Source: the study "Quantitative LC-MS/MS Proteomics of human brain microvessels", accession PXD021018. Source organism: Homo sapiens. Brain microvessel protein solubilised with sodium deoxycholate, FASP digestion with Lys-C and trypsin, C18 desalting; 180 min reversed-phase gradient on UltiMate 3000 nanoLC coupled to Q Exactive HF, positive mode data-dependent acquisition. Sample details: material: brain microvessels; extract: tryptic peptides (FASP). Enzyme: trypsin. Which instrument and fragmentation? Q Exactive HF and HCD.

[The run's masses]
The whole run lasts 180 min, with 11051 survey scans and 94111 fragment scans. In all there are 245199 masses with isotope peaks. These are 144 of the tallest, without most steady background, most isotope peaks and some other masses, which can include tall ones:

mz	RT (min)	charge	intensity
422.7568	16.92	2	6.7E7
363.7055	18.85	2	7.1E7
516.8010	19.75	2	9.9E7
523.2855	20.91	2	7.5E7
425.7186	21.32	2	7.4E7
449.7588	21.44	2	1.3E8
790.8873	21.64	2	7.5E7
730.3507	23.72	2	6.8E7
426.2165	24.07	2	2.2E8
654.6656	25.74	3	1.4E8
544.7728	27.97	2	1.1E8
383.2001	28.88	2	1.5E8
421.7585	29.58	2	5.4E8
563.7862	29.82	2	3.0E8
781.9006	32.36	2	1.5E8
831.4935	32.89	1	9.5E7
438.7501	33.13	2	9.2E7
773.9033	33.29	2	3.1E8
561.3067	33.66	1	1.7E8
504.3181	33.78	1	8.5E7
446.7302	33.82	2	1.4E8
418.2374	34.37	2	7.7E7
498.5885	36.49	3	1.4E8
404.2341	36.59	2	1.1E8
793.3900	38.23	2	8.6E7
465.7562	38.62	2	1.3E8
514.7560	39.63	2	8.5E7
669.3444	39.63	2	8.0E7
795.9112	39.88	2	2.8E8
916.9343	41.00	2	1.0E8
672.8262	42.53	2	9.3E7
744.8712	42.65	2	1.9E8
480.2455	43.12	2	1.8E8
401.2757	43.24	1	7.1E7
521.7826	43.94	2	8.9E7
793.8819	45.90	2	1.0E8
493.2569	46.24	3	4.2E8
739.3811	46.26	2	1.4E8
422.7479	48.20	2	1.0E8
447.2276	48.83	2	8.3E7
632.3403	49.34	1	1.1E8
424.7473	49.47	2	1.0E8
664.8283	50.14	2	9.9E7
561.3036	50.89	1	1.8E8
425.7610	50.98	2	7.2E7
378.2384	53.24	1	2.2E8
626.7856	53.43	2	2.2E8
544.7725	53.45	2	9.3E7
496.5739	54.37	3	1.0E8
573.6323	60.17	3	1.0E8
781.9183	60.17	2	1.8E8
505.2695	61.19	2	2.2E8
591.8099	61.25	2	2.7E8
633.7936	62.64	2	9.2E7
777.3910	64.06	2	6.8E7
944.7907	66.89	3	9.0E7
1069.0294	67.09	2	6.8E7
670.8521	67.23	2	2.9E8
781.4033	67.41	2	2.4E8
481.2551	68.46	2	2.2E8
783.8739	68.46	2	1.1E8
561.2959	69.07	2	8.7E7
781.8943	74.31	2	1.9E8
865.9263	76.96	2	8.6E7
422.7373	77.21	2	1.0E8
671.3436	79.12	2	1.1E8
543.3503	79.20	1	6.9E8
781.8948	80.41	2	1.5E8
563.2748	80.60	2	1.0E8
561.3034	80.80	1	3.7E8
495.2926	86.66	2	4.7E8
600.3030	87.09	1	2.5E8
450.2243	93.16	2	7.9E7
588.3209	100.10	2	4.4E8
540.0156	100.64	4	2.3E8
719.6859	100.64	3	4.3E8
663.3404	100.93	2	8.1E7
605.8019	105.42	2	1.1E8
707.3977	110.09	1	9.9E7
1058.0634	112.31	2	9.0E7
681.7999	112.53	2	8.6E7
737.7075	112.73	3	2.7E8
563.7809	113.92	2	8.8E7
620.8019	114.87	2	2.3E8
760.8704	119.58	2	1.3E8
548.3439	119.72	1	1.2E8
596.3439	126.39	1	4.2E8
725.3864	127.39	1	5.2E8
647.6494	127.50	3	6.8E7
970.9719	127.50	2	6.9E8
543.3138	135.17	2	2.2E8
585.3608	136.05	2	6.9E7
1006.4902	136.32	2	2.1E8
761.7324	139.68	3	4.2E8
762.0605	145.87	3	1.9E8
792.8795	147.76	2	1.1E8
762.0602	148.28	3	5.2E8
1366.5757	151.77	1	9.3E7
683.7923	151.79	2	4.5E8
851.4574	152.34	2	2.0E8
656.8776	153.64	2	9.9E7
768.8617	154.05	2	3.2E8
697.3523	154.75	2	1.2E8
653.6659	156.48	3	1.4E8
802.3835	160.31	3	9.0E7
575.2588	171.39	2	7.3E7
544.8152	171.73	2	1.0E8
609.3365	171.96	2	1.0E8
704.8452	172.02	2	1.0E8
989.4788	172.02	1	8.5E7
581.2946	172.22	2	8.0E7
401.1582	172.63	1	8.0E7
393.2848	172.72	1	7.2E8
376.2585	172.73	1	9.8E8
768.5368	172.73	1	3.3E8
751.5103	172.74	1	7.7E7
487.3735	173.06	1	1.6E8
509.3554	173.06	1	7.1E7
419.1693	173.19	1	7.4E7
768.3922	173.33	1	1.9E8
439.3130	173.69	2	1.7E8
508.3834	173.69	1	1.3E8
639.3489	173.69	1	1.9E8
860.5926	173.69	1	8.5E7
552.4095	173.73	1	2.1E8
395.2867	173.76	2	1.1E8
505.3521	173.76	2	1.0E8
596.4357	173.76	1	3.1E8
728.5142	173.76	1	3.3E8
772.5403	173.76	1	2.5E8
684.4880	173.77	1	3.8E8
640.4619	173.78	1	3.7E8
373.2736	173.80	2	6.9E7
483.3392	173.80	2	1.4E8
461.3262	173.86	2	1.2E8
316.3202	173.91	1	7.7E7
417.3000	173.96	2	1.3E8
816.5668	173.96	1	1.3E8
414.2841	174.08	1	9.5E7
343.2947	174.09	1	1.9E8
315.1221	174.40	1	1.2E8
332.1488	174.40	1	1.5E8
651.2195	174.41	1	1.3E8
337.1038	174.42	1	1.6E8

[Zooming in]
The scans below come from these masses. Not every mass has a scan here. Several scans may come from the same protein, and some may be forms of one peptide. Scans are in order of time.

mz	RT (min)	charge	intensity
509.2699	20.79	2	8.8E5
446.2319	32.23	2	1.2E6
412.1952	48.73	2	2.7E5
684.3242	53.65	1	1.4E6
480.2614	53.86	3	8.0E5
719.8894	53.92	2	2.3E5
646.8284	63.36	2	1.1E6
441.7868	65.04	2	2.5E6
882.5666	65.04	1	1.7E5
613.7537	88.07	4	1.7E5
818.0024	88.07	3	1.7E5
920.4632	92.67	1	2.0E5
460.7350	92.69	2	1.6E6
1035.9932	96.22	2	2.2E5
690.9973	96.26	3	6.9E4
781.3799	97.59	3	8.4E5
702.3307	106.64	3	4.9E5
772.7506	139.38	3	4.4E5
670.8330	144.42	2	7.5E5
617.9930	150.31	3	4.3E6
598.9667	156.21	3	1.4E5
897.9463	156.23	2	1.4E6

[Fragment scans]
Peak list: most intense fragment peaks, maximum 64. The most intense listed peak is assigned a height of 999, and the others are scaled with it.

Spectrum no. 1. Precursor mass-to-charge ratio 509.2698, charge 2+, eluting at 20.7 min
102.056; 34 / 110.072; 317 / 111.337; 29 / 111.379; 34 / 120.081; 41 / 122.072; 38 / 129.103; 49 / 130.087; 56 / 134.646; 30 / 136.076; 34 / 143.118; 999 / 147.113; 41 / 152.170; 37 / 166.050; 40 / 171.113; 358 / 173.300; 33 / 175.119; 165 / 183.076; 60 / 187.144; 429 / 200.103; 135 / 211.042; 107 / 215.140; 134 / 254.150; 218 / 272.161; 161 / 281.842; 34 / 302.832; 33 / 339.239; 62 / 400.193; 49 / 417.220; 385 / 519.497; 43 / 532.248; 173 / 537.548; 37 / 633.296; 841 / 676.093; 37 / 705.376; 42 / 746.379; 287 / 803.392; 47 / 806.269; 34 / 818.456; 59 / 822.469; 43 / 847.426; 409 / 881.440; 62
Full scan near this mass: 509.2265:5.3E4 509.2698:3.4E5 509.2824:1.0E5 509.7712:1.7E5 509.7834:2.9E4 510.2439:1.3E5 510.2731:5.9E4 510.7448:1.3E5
Interpretation: GITLTDNQR (confidence 99%)
From: Tensin-1 (TNS1, Q9HBL0) (or a close relative)
Peak assignments:
143.118 → a2
171.113 → b2
175.119 → y1
187.144 → IT-CO internal
215.140 → IT internal
254.150 → b3-H2O
272.161 → b3
400.193 → y3-NH3
417.220 → y3
532.248 → y4
633.296 → y5
746.379 → y6
847.426 → y7

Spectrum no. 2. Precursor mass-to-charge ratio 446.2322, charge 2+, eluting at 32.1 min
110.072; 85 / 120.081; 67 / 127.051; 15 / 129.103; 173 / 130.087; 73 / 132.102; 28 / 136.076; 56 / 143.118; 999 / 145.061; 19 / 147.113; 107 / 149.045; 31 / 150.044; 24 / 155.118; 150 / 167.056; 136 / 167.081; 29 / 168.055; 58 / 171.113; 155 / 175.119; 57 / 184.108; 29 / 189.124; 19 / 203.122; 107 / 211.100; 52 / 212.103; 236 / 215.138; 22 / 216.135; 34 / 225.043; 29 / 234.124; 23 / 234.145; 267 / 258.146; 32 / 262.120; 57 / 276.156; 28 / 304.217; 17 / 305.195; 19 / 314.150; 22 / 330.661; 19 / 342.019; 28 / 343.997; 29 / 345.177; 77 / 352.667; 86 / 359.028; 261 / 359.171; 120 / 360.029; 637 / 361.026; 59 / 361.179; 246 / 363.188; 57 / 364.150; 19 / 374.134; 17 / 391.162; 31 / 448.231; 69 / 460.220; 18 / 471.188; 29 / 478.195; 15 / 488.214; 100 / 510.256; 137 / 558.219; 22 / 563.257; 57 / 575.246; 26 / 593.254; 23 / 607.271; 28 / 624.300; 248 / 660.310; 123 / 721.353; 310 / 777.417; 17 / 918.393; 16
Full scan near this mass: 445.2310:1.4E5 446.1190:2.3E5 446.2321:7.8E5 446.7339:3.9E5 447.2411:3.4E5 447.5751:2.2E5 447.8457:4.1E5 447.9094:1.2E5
Interpretation: GIPNFESK (confidence 99%)
From: Tensin-1 (TNS1, Q9HBL0)
Peak assignments:
120.081 → imm. F
129.103 → y1-H2O
130.087 → y1-NH3
143.118 → a2
147.113 → y1
171.113 → b2
184.108 → PN-CO internal
212.103 → PN internal
216.135 → y2-H2O
234.124 → NF-CO internal
234.145 → y2
262.120 → NF internal
345.177 → y3-H2O
352.667 → y6-NH3(2+)
359.171 → PNF internal
361.179 → y6(2+)
363.188 → y3
364.150 → FES internal
391.162 → NFE internal
478.195 → NFES internal
488.214 → PNFE internal
510.256 → y4
575.246 → PNFES internal
607.271 → y5-NH3
624.300 → y5
721.353 → y6

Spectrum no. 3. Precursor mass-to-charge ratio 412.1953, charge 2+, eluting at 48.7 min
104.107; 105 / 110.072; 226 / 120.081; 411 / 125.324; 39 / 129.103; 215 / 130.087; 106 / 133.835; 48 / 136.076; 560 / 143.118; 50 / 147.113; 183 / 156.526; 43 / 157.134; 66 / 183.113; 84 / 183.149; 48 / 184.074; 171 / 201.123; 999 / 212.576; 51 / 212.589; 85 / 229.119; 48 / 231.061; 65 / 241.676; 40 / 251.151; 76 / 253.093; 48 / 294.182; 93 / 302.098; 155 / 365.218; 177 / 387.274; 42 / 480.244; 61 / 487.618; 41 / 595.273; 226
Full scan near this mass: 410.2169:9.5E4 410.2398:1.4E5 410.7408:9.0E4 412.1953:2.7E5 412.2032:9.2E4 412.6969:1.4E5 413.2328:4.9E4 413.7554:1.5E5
Interpretation: DLDDAFK (confidence 99%)
From: Tensin-1 (TNS1, Q9HBL0)
Peak assignments:
120.081 → imm. F
129.103 → y1-H2O
130.087 → y1-NH3
147.113 → y1
201.123 → a2
229.119 → b2
231.061 → DD internal
294.182 → y2
302.098 → DDA internal
365.218 → y3
480.244 → y4
595.273 → y5

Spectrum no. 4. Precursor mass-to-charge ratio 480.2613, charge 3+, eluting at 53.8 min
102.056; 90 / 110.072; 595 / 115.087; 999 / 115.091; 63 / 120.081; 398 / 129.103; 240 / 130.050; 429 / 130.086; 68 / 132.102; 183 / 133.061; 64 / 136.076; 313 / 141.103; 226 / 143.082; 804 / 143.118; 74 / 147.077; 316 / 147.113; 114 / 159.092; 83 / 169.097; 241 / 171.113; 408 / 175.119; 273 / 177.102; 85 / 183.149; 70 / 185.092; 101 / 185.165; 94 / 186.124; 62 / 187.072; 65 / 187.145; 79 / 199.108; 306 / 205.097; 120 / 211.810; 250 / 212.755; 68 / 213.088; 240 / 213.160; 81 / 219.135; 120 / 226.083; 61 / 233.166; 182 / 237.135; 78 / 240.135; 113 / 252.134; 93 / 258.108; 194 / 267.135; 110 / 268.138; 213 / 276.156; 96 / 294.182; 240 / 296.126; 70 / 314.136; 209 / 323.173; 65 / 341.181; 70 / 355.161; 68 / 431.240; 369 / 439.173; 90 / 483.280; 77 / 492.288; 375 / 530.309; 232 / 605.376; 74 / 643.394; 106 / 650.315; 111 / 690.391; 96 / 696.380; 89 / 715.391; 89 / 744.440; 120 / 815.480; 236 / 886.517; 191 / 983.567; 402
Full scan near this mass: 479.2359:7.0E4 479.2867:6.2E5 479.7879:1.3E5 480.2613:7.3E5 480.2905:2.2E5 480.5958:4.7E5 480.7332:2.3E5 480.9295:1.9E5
Interpretation: AADPTPAATIVHFK (confidence 99%)
From: Tensin-1 (TNS1, Q9HBL0)
Peak assignments:
110.072 → imm. H
115.087 → a2
120.081 → imm. F
129.103 → y1-H2O
130.086 → y1-NH3
141.103 → PA-CO internal
143.082 → b2
147.113 → y1
169.097 → PA internal
171.113 → PT-CO internal
185.092 → DP-CO internal
185.165 → IV-CO internal
187.072 → AD internal
199.108 → PT internal
213.088 → DP internal
213.160 → IV internal
237.135 → VH internal
240.135 → PAA internal
258.108 → b3
294.182 → y2
296.126 → DPT-H2O internal
314.136 → DPT internal
341.181 → TPAA internal
355.161 → b4
431.240 → y3
483.280 → y9-H2O(2+)
492.288 → y9(2+)
530.309 → y4
643.394 → y5
744.440 → y6
815.480 → y7
886.517 → y8
983.567 → y9

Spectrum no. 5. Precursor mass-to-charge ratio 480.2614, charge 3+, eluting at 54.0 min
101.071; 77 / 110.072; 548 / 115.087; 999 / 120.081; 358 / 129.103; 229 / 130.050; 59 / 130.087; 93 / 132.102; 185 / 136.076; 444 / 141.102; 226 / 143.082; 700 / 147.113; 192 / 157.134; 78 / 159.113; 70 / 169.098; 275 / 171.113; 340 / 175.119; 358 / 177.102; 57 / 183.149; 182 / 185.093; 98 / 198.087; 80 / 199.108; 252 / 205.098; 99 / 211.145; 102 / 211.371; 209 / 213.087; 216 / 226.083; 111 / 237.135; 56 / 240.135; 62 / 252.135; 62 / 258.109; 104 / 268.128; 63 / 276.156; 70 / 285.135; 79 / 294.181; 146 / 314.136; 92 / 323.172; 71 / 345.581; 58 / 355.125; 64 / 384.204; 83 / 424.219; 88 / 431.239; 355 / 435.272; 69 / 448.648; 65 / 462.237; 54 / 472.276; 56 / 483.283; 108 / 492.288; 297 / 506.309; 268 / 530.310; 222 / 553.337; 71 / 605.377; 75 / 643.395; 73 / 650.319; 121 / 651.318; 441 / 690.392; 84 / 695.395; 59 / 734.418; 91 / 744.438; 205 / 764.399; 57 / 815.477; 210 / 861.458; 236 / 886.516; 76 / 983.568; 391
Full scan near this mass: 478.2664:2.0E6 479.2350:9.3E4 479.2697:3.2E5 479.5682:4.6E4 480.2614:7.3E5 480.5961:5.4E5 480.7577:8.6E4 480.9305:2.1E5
The same precursor as scan 4 and at about the same time. Recurring here: that scan's y3, y4, y5, y6, y7, y8, y9 and y9(2+).
Interpretation: AADPTPAATIVHFK (confidence 99%)
From: Tensin-1 (TNS1, Q9HBL0)
Peak assignments:
110.072 → imm. H
115.087 → a2
120.081 → imm. F
129.103 → y1-H2O
130.087 → y1-NH3
141.102 → PA-CO internal
143.082 → b2
147.113 → y1
169.098 → PA internal
171.113 → PT-CO internal
185.093 → DP-CO internal
199.108 → PT internal
213.087 → DP internal
237.135 → VH internal
240.135 → PAA internal
258.109 → b3
285.135 → HF internal
294.181 → y2
314.136 → DPT internal
384.204 → VHF internal
431.239 → y3
483.283 → y9-H2O(2+)
492.288 → y9(2+)
530.310 → y4
553.337 → PAATIV internal
643.395 → y5
744.438 → y6
815.477 → y7
886.516 → y8
983.568 → y9

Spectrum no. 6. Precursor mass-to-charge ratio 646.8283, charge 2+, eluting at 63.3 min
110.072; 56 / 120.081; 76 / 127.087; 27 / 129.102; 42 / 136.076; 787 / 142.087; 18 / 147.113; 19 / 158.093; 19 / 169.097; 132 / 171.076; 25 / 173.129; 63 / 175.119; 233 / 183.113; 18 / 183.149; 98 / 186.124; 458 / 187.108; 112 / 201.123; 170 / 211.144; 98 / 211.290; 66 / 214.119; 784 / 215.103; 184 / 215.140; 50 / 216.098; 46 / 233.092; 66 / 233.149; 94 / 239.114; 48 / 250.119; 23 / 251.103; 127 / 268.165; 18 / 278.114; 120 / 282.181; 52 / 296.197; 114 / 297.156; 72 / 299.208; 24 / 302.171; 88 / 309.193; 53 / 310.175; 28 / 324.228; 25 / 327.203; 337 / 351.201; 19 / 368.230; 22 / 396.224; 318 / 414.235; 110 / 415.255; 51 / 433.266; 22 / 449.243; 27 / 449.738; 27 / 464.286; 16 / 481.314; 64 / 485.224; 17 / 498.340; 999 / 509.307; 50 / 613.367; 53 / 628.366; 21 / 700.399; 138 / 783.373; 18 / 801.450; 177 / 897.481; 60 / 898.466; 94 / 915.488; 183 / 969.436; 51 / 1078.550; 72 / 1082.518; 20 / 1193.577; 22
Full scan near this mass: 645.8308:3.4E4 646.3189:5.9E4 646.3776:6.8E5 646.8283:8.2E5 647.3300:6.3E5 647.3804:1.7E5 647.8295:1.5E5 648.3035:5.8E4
Interpretation: VDYNTSDPLIR (confidence 99%)
From: Tensin-1 (TNS1, Q9HBL0)
Peak assignments:
136.076 → imm. Y
158.093 → y1-NH3
175.119 → y1
183.149 → PL-CO internal
187.108 → a2
211.144 → PL internal
215.103 → b2
216.098 → NT internal
250.119 → YN-CO internal
278.114 → YN internal
324.228 → PLI internal
449.243 → y8-H2O(2+)
449.738 → y8-NH3(2+)
481.314 → y4-NH3
498.340 → y4
613.367 → y5
700.399 → y6
801.450 → y7
897.481 → y8-H2O
898.466 → y8-NH3
915.488 → y8
1078.550 → y9
1193.577 → y10

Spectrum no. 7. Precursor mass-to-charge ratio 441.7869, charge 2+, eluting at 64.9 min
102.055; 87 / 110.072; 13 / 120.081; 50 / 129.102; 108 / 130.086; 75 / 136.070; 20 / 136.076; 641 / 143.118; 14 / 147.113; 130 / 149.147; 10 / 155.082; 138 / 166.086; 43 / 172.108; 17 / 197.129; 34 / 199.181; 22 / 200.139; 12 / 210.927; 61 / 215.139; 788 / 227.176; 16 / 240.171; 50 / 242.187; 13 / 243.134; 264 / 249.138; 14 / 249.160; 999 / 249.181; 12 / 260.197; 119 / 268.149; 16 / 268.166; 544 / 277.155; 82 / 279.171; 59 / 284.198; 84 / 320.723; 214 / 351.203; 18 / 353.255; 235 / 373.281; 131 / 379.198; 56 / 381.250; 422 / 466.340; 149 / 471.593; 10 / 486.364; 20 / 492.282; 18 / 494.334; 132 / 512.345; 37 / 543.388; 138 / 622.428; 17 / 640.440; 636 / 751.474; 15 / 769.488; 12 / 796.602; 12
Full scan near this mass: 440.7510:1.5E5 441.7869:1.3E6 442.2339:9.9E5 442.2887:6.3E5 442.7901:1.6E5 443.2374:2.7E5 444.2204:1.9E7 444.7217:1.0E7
Interpretation: IEPGLLLK (confidence 99%)
From: Tensin-1 (TNS1, Q9HBL0)
Peak assignments:
102.055 → imm. E
129.102 → y1-H2O
130.086 → y1-NH3
147.113 → y1
215.139 → a2
242.187 → y2-H2O
243.134 → b2
260.197 → y2
268.166 → PGL internal
284.198 → GLL internal
320.723 → y6(2+)
373.281 → y3
379.198 → b4-H2O
381.250 → PGLL internal
486.364 → y4
492.282 → b5-H2O
494.334 → PGLLL internal
543.388 → y5
640.440 → y6
751.474 → y7-H2O
769.488 → y7

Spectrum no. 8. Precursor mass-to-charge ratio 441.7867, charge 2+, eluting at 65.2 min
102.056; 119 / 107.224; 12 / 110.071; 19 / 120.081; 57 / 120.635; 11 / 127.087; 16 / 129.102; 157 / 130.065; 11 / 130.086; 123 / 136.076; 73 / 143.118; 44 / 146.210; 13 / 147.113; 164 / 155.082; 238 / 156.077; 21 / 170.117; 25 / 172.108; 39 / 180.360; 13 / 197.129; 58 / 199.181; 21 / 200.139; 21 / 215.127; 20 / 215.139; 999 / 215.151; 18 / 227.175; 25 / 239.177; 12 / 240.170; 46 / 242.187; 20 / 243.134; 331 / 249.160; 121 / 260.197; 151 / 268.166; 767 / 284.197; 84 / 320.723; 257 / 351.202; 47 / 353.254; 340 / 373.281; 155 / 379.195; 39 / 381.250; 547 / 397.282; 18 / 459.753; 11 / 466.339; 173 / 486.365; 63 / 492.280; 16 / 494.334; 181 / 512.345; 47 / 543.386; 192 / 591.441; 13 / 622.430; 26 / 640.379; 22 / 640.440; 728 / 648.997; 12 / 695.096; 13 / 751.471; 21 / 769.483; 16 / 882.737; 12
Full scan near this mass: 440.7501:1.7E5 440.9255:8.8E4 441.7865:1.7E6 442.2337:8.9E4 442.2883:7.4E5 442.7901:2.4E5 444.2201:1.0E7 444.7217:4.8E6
The same precursor as scan 7 and at about the same time. The peaks in common include that scan's y1, y2, y3, y4, y5, y6, y6(2+) and y7.
Interpretation: IEPGLLLK (confidence 99%)
From: Tensin-1 (TNS1, Q9HBL0)
Peak assignments:
102.056 → imm. E
127.087 → PG-CO internal
129.102 → y1-H2O
130.086 → y1-NH3
147.113 → y1
155.082 → PG internal
199.181 → LL-CO internal
215.139 → a2
227.175 → LL internal
242.187 → y2-H2O
243.134 → b2
260.197 → y2
268.166 → PGL internal
284.197 → GLL internal
320.723 → y6(2+)
373.281 → y3
379.195 → b4-H2O
381.250 → PGLL internal
397.282 → GLLL internal
486.365 → y4
492.280 → b5-H2O
494.334 → PGLLL internal
543.386 → y5
640.440 → y6
751.471 → y7-H2O
769.483 → y7

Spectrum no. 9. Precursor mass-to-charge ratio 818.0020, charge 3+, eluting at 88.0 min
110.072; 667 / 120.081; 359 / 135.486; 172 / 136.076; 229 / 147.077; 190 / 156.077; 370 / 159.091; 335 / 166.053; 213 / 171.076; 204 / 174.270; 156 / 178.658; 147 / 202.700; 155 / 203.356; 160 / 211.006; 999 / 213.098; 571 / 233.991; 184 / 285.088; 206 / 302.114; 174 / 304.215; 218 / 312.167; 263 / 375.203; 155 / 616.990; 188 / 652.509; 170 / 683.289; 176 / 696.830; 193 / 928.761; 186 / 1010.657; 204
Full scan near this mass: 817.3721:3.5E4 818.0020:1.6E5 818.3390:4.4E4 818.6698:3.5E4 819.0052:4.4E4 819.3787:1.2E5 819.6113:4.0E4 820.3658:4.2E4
Interpretation: WDSYDNFSGHRDDGMEEVVGH (confidence 90%)
From: Tensin-1 (TNS1, Q9HBL0)
Peak assignments:
110.072 → imm. H
120.081 → imm. F
136.076 → imm. Y
156.077 → y1
159.091 → imm. W
213.098 → y2
302.114 → b2
312.167 → y3
683.289 → b11(2+)

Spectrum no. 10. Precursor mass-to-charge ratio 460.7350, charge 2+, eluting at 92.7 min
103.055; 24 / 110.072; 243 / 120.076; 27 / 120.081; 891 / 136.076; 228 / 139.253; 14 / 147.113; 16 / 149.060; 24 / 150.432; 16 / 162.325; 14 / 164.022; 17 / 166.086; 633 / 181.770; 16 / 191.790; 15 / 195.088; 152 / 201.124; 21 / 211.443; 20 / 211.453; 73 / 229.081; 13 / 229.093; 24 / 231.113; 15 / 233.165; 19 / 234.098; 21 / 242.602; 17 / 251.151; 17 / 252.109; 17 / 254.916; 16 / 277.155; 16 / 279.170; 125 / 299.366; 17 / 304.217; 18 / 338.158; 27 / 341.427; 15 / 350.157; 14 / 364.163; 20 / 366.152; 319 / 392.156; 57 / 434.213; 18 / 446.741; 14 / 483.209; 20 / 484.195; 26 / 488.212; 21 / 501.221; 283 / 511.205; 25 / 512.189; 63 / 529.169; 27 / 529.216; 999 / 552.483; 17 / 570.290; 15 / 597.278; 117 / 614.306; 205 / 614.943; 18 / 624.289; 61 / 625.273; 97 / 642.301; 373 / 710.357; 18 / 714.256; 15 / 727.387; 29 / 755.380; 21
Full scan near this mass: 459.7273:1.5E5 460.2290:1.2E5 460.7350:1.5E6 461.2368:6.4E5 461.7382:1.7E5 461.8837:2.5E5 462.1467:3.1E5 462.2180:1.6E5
Interpretation: HGGNYLLF (confidence 99%)
From: Tensin-1 (TNS1, Q9HBL0)
Peak assignments:
110.072 → imm. H
120.081 → imm. F
136.076 → imm. Y
166.086 → y1
195.088 → b2
229.093 → GGN internal
234.098 → b3-H2O
252.109 → b3
277.155 → YL internal
279.170 → y2
338.158 → a4
366.152 → b4
392.156 → GGNY internal
501.221 → a5
511.205 → b5-H2O
512.189 → b5-NH3
529.216 → b5
614.306 → a6
624.289 → b6-H2O
625.273 → b6-NH3
642.301 → b6
727.387 → a7
755.380 → b7

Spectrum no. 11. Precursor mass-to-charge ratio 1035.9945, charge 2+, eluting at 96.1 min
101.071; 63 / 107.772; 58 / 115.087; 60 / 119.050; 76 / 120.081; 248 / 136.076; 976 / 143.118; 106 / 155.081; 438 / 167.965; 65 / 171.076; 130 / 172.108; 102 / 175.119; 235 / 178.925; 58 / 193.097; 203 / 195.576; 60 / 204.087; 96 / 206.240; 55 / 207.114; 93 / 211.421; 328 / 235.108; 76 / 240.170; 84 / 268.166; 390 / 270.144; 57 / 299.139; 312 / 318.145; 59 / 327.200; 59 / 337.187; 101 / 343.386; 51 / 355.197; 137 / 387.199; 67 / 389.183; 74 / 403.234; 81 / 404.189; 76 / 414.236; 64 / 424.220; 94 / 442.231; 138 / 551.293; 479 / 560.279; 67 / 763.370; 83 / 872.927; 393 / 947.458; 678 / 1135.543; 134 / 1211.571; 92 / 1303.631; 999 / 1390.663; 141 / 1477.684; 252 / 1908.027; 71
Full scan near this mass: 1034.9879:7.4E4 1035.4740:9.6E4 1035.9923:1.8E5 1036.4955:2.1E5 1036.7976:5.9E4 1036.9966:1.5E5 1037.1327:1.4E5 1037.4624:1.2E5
Interpretation: YYPGLSSPATSPSPDSAAFR (confidence 90%)
From: Tensin-1 (TNS1, Q9HBL0)
Peak assignments:
120.081 → imm. F
136.076 → imm. Y
155.081 → PG internal
175.119 → y1
268.166 → PGL internal
270.144 → PAT internal
299.139 → a2
318.145 → YPG internal
355.197 → PGLS internal
442.231 → PGLSS internal
551.293 → y5
763.370 → y7
872.927 → y18(2+)
947.458 → y9
1135.543 → y11
1303.631 → y13
1390.663 → y14
1477.684 → y15

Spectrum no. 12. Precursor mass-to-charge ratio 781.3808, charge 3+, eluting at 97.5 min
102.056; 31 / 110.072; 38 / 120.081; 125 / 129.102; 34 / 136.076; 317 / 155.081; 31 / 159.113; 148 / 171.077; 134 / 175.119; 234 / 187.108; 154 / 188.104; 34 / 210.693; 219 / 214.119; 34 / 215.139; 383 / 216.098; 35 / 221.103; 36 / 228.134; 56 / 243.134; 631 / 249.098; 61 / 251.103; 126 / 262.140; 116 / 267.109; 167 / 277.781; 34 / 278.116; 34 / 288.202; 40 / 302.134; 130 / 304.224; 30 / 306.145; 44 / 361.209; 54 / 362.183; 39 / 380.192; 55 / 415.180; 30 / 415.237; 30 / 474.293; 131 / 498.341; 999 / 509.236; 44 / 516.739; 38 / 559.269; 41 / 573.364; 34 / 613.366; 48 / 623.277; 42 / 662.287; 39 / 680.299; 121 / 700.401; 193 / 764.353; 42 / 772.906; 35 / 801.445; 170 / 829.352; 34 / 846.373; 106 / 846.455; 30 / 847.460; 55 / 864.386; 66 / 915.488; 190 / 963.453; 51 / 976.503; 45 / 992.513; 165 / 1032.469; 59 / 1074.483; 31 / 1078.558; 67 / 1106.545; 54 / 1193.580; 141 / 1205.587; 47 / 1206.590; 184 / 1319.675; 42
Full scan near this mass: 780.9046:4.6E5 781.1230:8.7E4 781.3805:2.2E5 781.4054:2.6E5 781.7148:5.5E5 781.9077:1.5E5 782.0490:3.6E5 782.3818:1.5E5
Against scan 6, this peptide measures about 1049.48 Da heavier. Shared peaks include that scan's y1, y4, y5, y6, y7, y8, y9 and y10.
Interpretation: EHLENGPSVSVDYNTSDPLIR (confidence 99%)
From: Tensin-1 (TNS1, Q9HBL0)
Peak assignments:
102.056 → a1
110.072 → imm. H
136.076 → imm. Y
155.081 → GP internal
159.113 → SV-CO internal
175.119 → y1
187.108 → SV internal
188.104 → NT-CO internal
215.139 → LE-CO internal
216.098 → NT internal
243.134 → LE internal
249.098 → b2-H2O
267.109 → b2
278.116 → YN internal
288.202 → y2
302.134 → SVD internal
362.183 → b3-H2O
380.192 → b3
498.341 → y4
509.236 → b4
516.739 → b10-H2O(2+)
613.366 → y5
623.277 → b5
662.287 → b6-H2O
680.299 → b6
700.401 → y6
801.445 → y7
846.373 → b8-H2O
864.386 → b8
915.488 → y8
963.453 → b9
1032.469 → b10-H2O
1078.558 → y9
1193.580 → y10

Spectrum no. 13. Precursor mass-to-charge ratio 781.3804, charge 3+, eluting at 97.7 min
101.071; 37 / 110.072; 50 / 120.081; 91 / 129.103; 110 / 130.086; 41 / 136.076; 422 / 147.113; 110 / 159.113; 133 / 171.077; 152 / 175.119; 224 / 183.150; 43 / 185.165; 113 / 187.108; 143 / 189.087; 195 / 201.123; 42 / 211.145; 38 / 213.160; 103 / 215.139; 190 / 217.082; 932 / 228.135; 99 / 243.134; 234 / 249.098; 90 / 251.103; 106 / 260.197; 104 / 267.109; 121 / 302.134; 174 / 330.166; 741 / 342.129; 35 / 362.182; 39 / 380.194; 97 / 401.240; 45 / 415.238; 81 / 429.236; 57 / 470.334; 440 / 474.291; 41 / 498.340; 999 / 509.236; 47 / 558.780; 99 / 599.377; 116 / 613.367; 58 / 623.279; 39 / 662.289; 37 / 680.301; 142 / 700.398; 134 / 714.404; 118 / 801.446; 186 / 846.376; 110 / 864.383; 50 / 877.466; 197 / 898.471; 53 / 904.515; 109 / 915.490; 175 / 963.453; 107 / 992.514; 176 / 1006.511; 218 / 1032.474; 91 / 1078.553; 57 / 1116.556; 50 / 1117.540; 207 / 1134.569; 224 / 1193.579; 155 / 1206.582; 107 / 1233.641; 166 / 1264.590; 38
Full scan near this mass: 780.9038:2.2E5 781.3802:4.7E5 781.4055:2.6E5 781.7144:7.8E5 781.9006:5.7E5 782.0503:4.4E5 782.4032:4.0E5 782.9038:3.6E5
The same precursor as scan 12 and at about the same time. Shared peaks include that scan's y1, y4, y5, y6, y7, y8, y9 and y10.
Interpretation: EHLENGPSVSVDYNTSDPLIR (confidence 99%)
From: Tensin-1 (TNS1, Q9HBL0)
Peak assignments:
110.072 → imm. H
136.076 → imm. Y
175.119 → y1
249.098 → b2-H2O
267.109 → b2
302.134 → SVD internal
362.182 → b3-H2O
380.194 → b3
498.340 → y4
509.236 → b4
613.367 → y5
623.279 → b5
662.289 → b6-H2O
680.301 → b6
700.398 → y6
801.446 → y7
846.376 → b8-H2O
864.383 → b8
898.471 → y8-NH3
915.490 → y8
963.453 → b9
1032.474 → b10-H2O
1078.553 → y9
1193.579 → y10
1264.590 → b12

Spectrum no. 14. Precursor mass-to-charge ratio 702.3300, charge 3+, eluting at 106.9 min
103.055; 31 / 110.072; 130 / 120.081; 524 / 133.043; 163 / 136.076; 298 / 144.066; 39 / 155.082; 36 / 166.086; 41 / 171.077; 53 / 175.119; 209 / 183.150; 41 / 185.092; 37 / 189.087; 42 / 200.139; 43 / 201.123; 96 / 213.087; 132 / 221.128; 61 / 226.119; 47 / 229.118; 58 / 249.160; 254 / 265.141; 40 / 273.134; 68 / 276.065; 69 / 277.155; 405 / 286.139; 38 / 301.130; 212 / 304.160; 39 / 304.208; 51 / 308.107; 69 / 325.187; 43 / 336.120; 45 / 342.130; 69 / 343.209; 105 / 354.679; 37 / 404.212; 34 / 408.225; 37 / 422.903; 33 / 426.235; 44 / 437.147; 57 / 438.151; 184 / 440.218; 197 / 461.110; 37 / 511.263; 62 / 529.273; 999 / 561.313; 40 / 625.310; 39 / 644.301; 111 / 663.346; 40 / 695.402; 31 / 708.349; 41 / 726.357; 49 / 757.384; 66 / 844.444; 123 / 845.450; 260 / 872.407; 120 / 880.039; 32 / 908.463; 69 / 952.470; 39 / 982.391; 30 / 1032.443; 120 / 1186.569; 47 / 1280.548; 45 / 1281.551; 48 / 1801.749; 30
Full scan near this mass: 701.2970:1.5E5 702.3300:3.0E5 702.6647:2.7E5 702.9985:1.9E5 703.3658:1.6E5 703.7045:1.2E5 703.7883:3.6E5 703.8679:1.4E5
Interpretation: HYPLNTVTFC(cam)DLDPQER (confidence 99%)
From: Tensin-1 (TNS1, Q9HBL0)
Peak assignments:
110.072 → imm. H
120.081 → imm. F
133.043 → imm. C(cam)
136.076 → imm. Y
175.119 → y1
185.092 → DP-CO internal
201.123 → TV internal
213.087 → DP internal
226.119 → PQ internal
229.118 → DL internal
265.141 → y4(2+)
273.134 → a2
276.065 → C(cam)D internal
301.130 → b2
304.160 → y2
308.107 → FC(cam) internal
325.187 → PLN internal
354.679 → b6-H2O(2+)
404.212 → b7-H2O(2+)
426.235 → PLNT internal
511.263 → b4
529.273 → y4
625.310 → b5
644.301 → y5
708.349 → b6-H2O
726.357 → b6
757.384 → y6
872.407 → y7
908.463 → b8-H2O
1032.443 → y8
1280.548 → y10
1281.551 → y10+i

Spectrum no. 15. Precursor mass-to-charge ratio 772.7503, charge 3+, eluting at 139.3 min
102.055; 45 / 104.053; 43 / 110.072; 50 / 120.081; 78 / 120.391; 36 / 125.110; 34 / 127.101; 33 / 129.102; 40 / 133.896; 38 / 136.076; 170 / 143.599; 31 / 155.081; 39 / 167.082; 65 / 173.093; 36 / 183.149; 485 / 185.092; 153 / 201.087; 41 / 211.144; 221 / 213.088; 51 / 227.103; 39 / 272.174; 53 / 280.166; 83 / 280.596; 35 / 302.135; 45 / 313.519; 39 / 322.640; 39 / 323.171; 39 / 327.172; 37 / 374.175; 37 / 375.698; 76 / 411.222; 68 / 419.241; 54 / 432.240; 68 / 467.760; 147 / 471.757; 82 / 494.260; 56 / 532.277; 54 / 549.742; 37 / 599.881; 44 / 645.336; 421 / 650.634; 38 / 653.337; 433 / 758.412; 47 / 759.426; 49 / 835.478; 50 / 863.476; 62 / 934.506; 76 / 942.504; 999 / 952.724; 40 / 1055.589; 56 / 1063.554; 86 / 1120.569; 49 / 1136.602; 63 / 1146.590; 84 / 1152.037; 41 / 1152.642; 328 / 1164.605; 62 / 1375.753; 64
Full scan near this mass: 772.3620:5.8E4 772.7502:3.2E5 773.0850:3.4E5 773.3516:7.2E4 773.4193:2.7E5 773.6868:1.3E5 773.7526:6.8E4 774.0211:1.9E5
Interpretation: SRPSPQPLAETPIPSLPEFPR (confidence 99%)
From: Tensin-1 (TNS1, Q9HBL0)
Peak assignments:
102.055 → imm. E
120.081 → imm. F
167.082 → PS-H2O internal
173.093 → AE-CO internal
183.149 → PL-CO internal
185.092 → PS internal
201.087 → AE internal
211.144 → PL internal
227.103 → PE internal
272.174 → y2
302.135 → AET internal
323.171 → y5(2+)
327.172 → b6(2+)
375.698 → b7(2+)
411.222 → PLAE internal
419.241 → y3
432.240 → b8(2+)
467.760 → b9(2+)
471.757 → y8(2+)
532.277 → b10(2+)
645.336 → y5
653.337 → b6
835.478 → a8
863.476 → b8
934.506 → b9
942.504 → y8
1055.589 → y9
1063.554 → b10
1136.602 → a11
1146.590 → b11-H2O
1152.642 → y10
1164.605 → b11

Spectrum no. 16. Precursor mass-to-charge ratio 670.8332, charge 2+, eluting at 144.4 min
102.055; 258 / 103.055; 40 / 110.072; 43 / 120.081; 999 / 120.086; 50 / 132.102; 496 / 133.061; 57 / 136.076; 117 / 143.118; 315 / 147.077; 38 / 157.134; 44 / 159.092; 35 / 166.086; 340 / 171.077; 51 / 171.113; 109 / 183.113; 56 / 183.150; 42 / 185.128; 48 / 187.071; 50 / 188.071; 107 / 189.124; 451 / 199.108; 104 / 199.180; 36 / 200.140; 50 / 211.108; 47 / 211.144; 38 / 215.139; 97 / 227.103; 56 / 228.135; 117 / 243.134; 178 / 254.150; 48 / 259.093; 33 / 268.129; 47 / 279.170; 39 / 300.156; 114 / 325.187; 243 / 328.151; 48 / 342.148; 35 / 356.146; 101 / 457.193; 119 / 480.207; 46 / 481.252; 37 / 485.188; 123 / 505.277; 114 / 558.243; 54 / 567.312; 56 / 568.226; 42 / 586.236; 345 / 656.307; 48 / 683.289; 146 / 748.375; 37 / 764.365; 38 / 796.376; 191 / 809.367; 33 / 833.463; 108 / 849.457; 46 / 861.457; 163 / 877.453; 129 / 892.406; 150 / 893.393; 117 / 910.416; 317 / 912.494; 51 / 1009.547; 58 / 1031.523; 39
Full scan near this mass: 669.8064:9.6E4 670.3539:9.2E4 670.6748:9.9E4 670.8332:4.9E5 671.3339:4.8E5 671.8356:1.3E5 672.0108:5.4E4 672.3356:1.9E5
Interpretation: TPEEEPLNLEGL (confidence 99%)
From: Tensin-1 (TNS1, Q9HBL0)
Peak assignments:
102.055 → imm. E
132.102 → y1
171.113 → a2
189.124 → y2
199.108 → b2
300.156 → a3
325.187 → PLN internal
328.151 → b3
356.146 → PEE internal
457.193 → b4
485.188 → PEEE internal
558.243 → a5
567.312 → PLNLE internal
568.226 → b5-H2O
586.236 → b5
683.289 → b6
796.376 → b7
892.406 → b8-H2O
893.393 → b8-NH3
910.416 → b8

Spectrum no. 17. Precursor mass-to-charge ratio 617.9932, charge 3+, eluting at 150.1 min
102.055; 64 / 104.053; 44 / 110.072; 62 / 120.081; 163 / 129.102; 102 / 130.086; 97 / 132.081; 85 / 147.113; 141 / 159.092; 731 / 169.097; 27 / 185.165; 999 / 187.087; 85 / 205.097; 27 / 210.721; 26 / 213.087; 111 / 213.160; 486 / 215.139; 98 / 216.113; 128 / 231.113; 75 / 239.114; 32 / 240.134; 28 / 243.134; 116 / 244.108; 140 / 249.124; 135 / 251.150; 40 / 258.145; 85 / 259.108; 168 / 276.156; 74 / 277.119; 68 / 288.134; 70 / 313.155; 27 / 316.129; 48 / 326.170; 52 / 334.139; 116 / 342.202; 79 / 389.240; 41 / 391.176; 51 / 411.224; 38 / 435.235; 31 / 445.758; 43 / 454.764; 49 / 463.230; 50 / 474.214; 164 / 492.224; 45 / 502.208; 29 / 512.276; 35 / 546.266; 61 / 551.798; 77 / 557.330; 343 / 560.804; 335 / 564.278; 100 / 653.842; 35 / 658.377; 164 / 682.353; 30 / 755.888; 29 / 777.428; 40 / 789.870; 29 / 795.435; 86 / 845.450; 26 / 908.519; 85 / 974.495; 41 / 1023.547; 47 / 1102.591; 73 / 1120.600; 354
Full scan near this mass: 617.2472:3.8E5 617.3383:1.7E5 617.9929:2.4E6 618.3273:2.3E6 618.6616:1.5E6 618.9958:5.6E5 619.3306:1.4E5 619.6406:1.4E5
Interpretation: VLEFGWPDLHTPALEK (confidence 99%)
From: Tensin-1 (TNS1, Q9HBL0)
Peak assignments:
102.055 → imm. E
110.072 → imm. H
120.081 → imm. F
129.102 → y1-H2O
130.086 → y1-NH3
147.113 → y1
159.092 → imm. W
169.097 → PA internal
185.165 → a2
205.097 → FG internal
213.087 → PD internal
213.160 → b2
215.139 → LE-CO internal
216.113 → GW-CO internal
239.114 → HT internal
243.134 → LE internal
244.108 → GW internal
249.124 → EF-CO internal
251.150 → LH internal
258.145 → y2-H2O
259.108 → EF-H2O internal
276.156 → y2
277.119 → EF internal
316.129 → EFG-H2O internal
326.170 → PDL internal
334.139 → EFG internal
342.202 → b3
389.240 → y3
391.176 → FGW internal
411.224 → PALE internal
445.758 → y8-H2O(2+)
454.764 → y8(2+)
463.230 → PDLH internal
512.276 → y9(2+)
551.798 → y10-H2O(2+)
557.330 → y5
560.804 → y10(2+)
564.278 → PDLHT internal
653.842 → y11(2+)
658.377 → y6
682.353 → y12(2+)
755.888 → y13(2+)
777.428 → y7-H2O
795.435 → y7
908.519 → y8
1023.547 → y9
1102.591 → y10-H2O
1120.600 → y10

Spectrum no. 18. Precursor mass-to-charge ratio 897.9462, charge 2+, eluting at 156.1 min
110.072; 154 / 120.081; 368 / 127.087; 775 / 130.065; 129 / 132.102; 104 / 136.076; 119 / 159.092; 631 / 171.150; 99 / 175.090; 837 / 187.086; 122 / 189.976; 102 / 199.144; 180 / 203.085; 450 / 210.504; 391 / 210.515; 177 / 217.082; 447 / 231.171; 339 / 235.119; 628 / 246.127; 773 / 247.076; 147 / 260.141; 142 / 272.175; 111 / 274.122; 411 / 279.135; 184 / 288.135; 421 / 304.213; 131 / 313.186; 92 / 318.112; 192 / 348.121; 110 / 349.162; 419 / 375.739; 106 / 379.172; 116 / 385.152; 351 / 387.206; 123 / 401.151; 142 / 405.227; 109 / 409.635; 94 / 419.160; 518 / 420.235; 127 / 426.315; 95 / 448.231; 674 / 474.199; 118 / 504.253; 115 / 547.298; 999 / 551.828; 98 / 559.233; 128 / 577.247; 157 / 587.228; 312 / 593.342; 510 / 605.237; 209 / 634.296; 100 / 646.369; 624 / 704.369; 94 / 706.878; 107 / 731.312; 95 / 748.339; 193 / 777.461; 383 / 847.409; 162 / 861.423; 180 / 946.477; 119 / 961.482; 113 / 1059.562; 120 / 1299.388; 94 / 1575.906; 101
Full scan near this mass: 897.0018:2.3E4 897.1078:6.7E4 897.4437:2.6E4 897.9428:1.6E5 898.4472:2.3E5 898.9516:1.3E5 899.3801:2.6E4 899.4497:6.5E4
Interpretation: AMDTWLNADPHNVVVL (confidence 90%)
From: Tensin-1 (TNS1, Q9HBL0)
Peak assignments:
110.072 → imm. H
132.102 → y1
159.092 → imm. W
175.090 → a2
203.085 → b2
231.171 → y2
313.186 → NVV internal
318.112 → b3
348.121 → MDT internal
349.162 → PHN internal
401.151 → b4-H2O
419.160 → b4
448.231 → PHNV internal
547.298 → PHNVV internal
577.247 → a5
587.228 → b5-H2O
605.237 → b5
646.369 → PHNVVV internal
777.461 → y7
1059.562 → y10-H2O

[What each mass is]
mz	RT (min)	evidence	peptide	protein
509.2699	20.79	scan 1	GITLTDNQR	TNS1 (or a close relative)
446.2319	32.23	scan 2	GIPNFESK	TNS1
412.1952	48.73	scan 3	DLDDAFK	TNS1
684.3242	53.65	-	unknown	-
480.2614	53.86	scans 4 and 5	AADPTPAATIVHFK	TNS1
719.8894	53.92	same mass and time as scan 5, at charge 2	AADPTPAATIVHFK	TNS1
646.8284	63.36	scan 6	VDYNTSDPLIR	TNS1
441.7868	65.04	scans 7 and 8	IEPGLLLK	TNS1
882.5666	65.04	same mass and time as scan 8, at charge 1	IEPGLLLK	TNS1
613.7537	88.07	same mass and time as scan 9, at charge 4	WDSYDNFSGHRDDGMEEVVGH	TNS1
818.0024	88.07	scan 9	WDSYDNFSGHRDDGMEEVVGH	TNS1
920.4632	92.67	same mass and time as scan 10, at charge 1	HGGNYLLF	TNS1
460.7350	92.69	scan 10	HGGNYLLF	TNS1
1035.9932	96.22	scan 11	YYPGLSSPATSPSPDSAAFR	TNS1
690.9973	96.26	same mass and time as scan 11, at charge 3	YYPGLSSPATSPSPDSAAFR	TNS1
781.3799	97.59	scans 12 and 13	EHLENGPSVSVDYNTSDPLIR	TNS1
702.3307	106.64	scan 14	HYPLNTVTFC(cam)DLDPQER	TNS1
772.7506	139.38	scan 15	SRPSPQPLAETPIPSLPEFPR	TNS1
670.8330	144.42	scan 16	TPEEEPLNLEGL	TNS1
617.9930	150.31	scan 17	VLEFGWPDLHTPALEK	TNS1
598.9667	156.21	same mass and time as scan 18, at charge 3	AMDTWLNADPHNVVVL	TNS1
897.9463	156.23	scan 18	AMDTWLNADPHNVVVL	TNS1

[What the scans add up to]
- Scans 1, 2, 3, 4, 5, 6, 7, 8, 9, 10, 11, 12, 13, 14, 15, 16, 17 and 18: 15 peptides of Tensin-1 (TNS1, Q9HBL0). These scans cover residues 176-183, 199-214, 221-236, 318-325, 361-368, 409-415, 440-481, 803-823, 985-996, 1463-1482, 1731-1744, 1749-1757 and 1764-1780 of its 1839 residues. 1 of the peptides could also come from a close relative.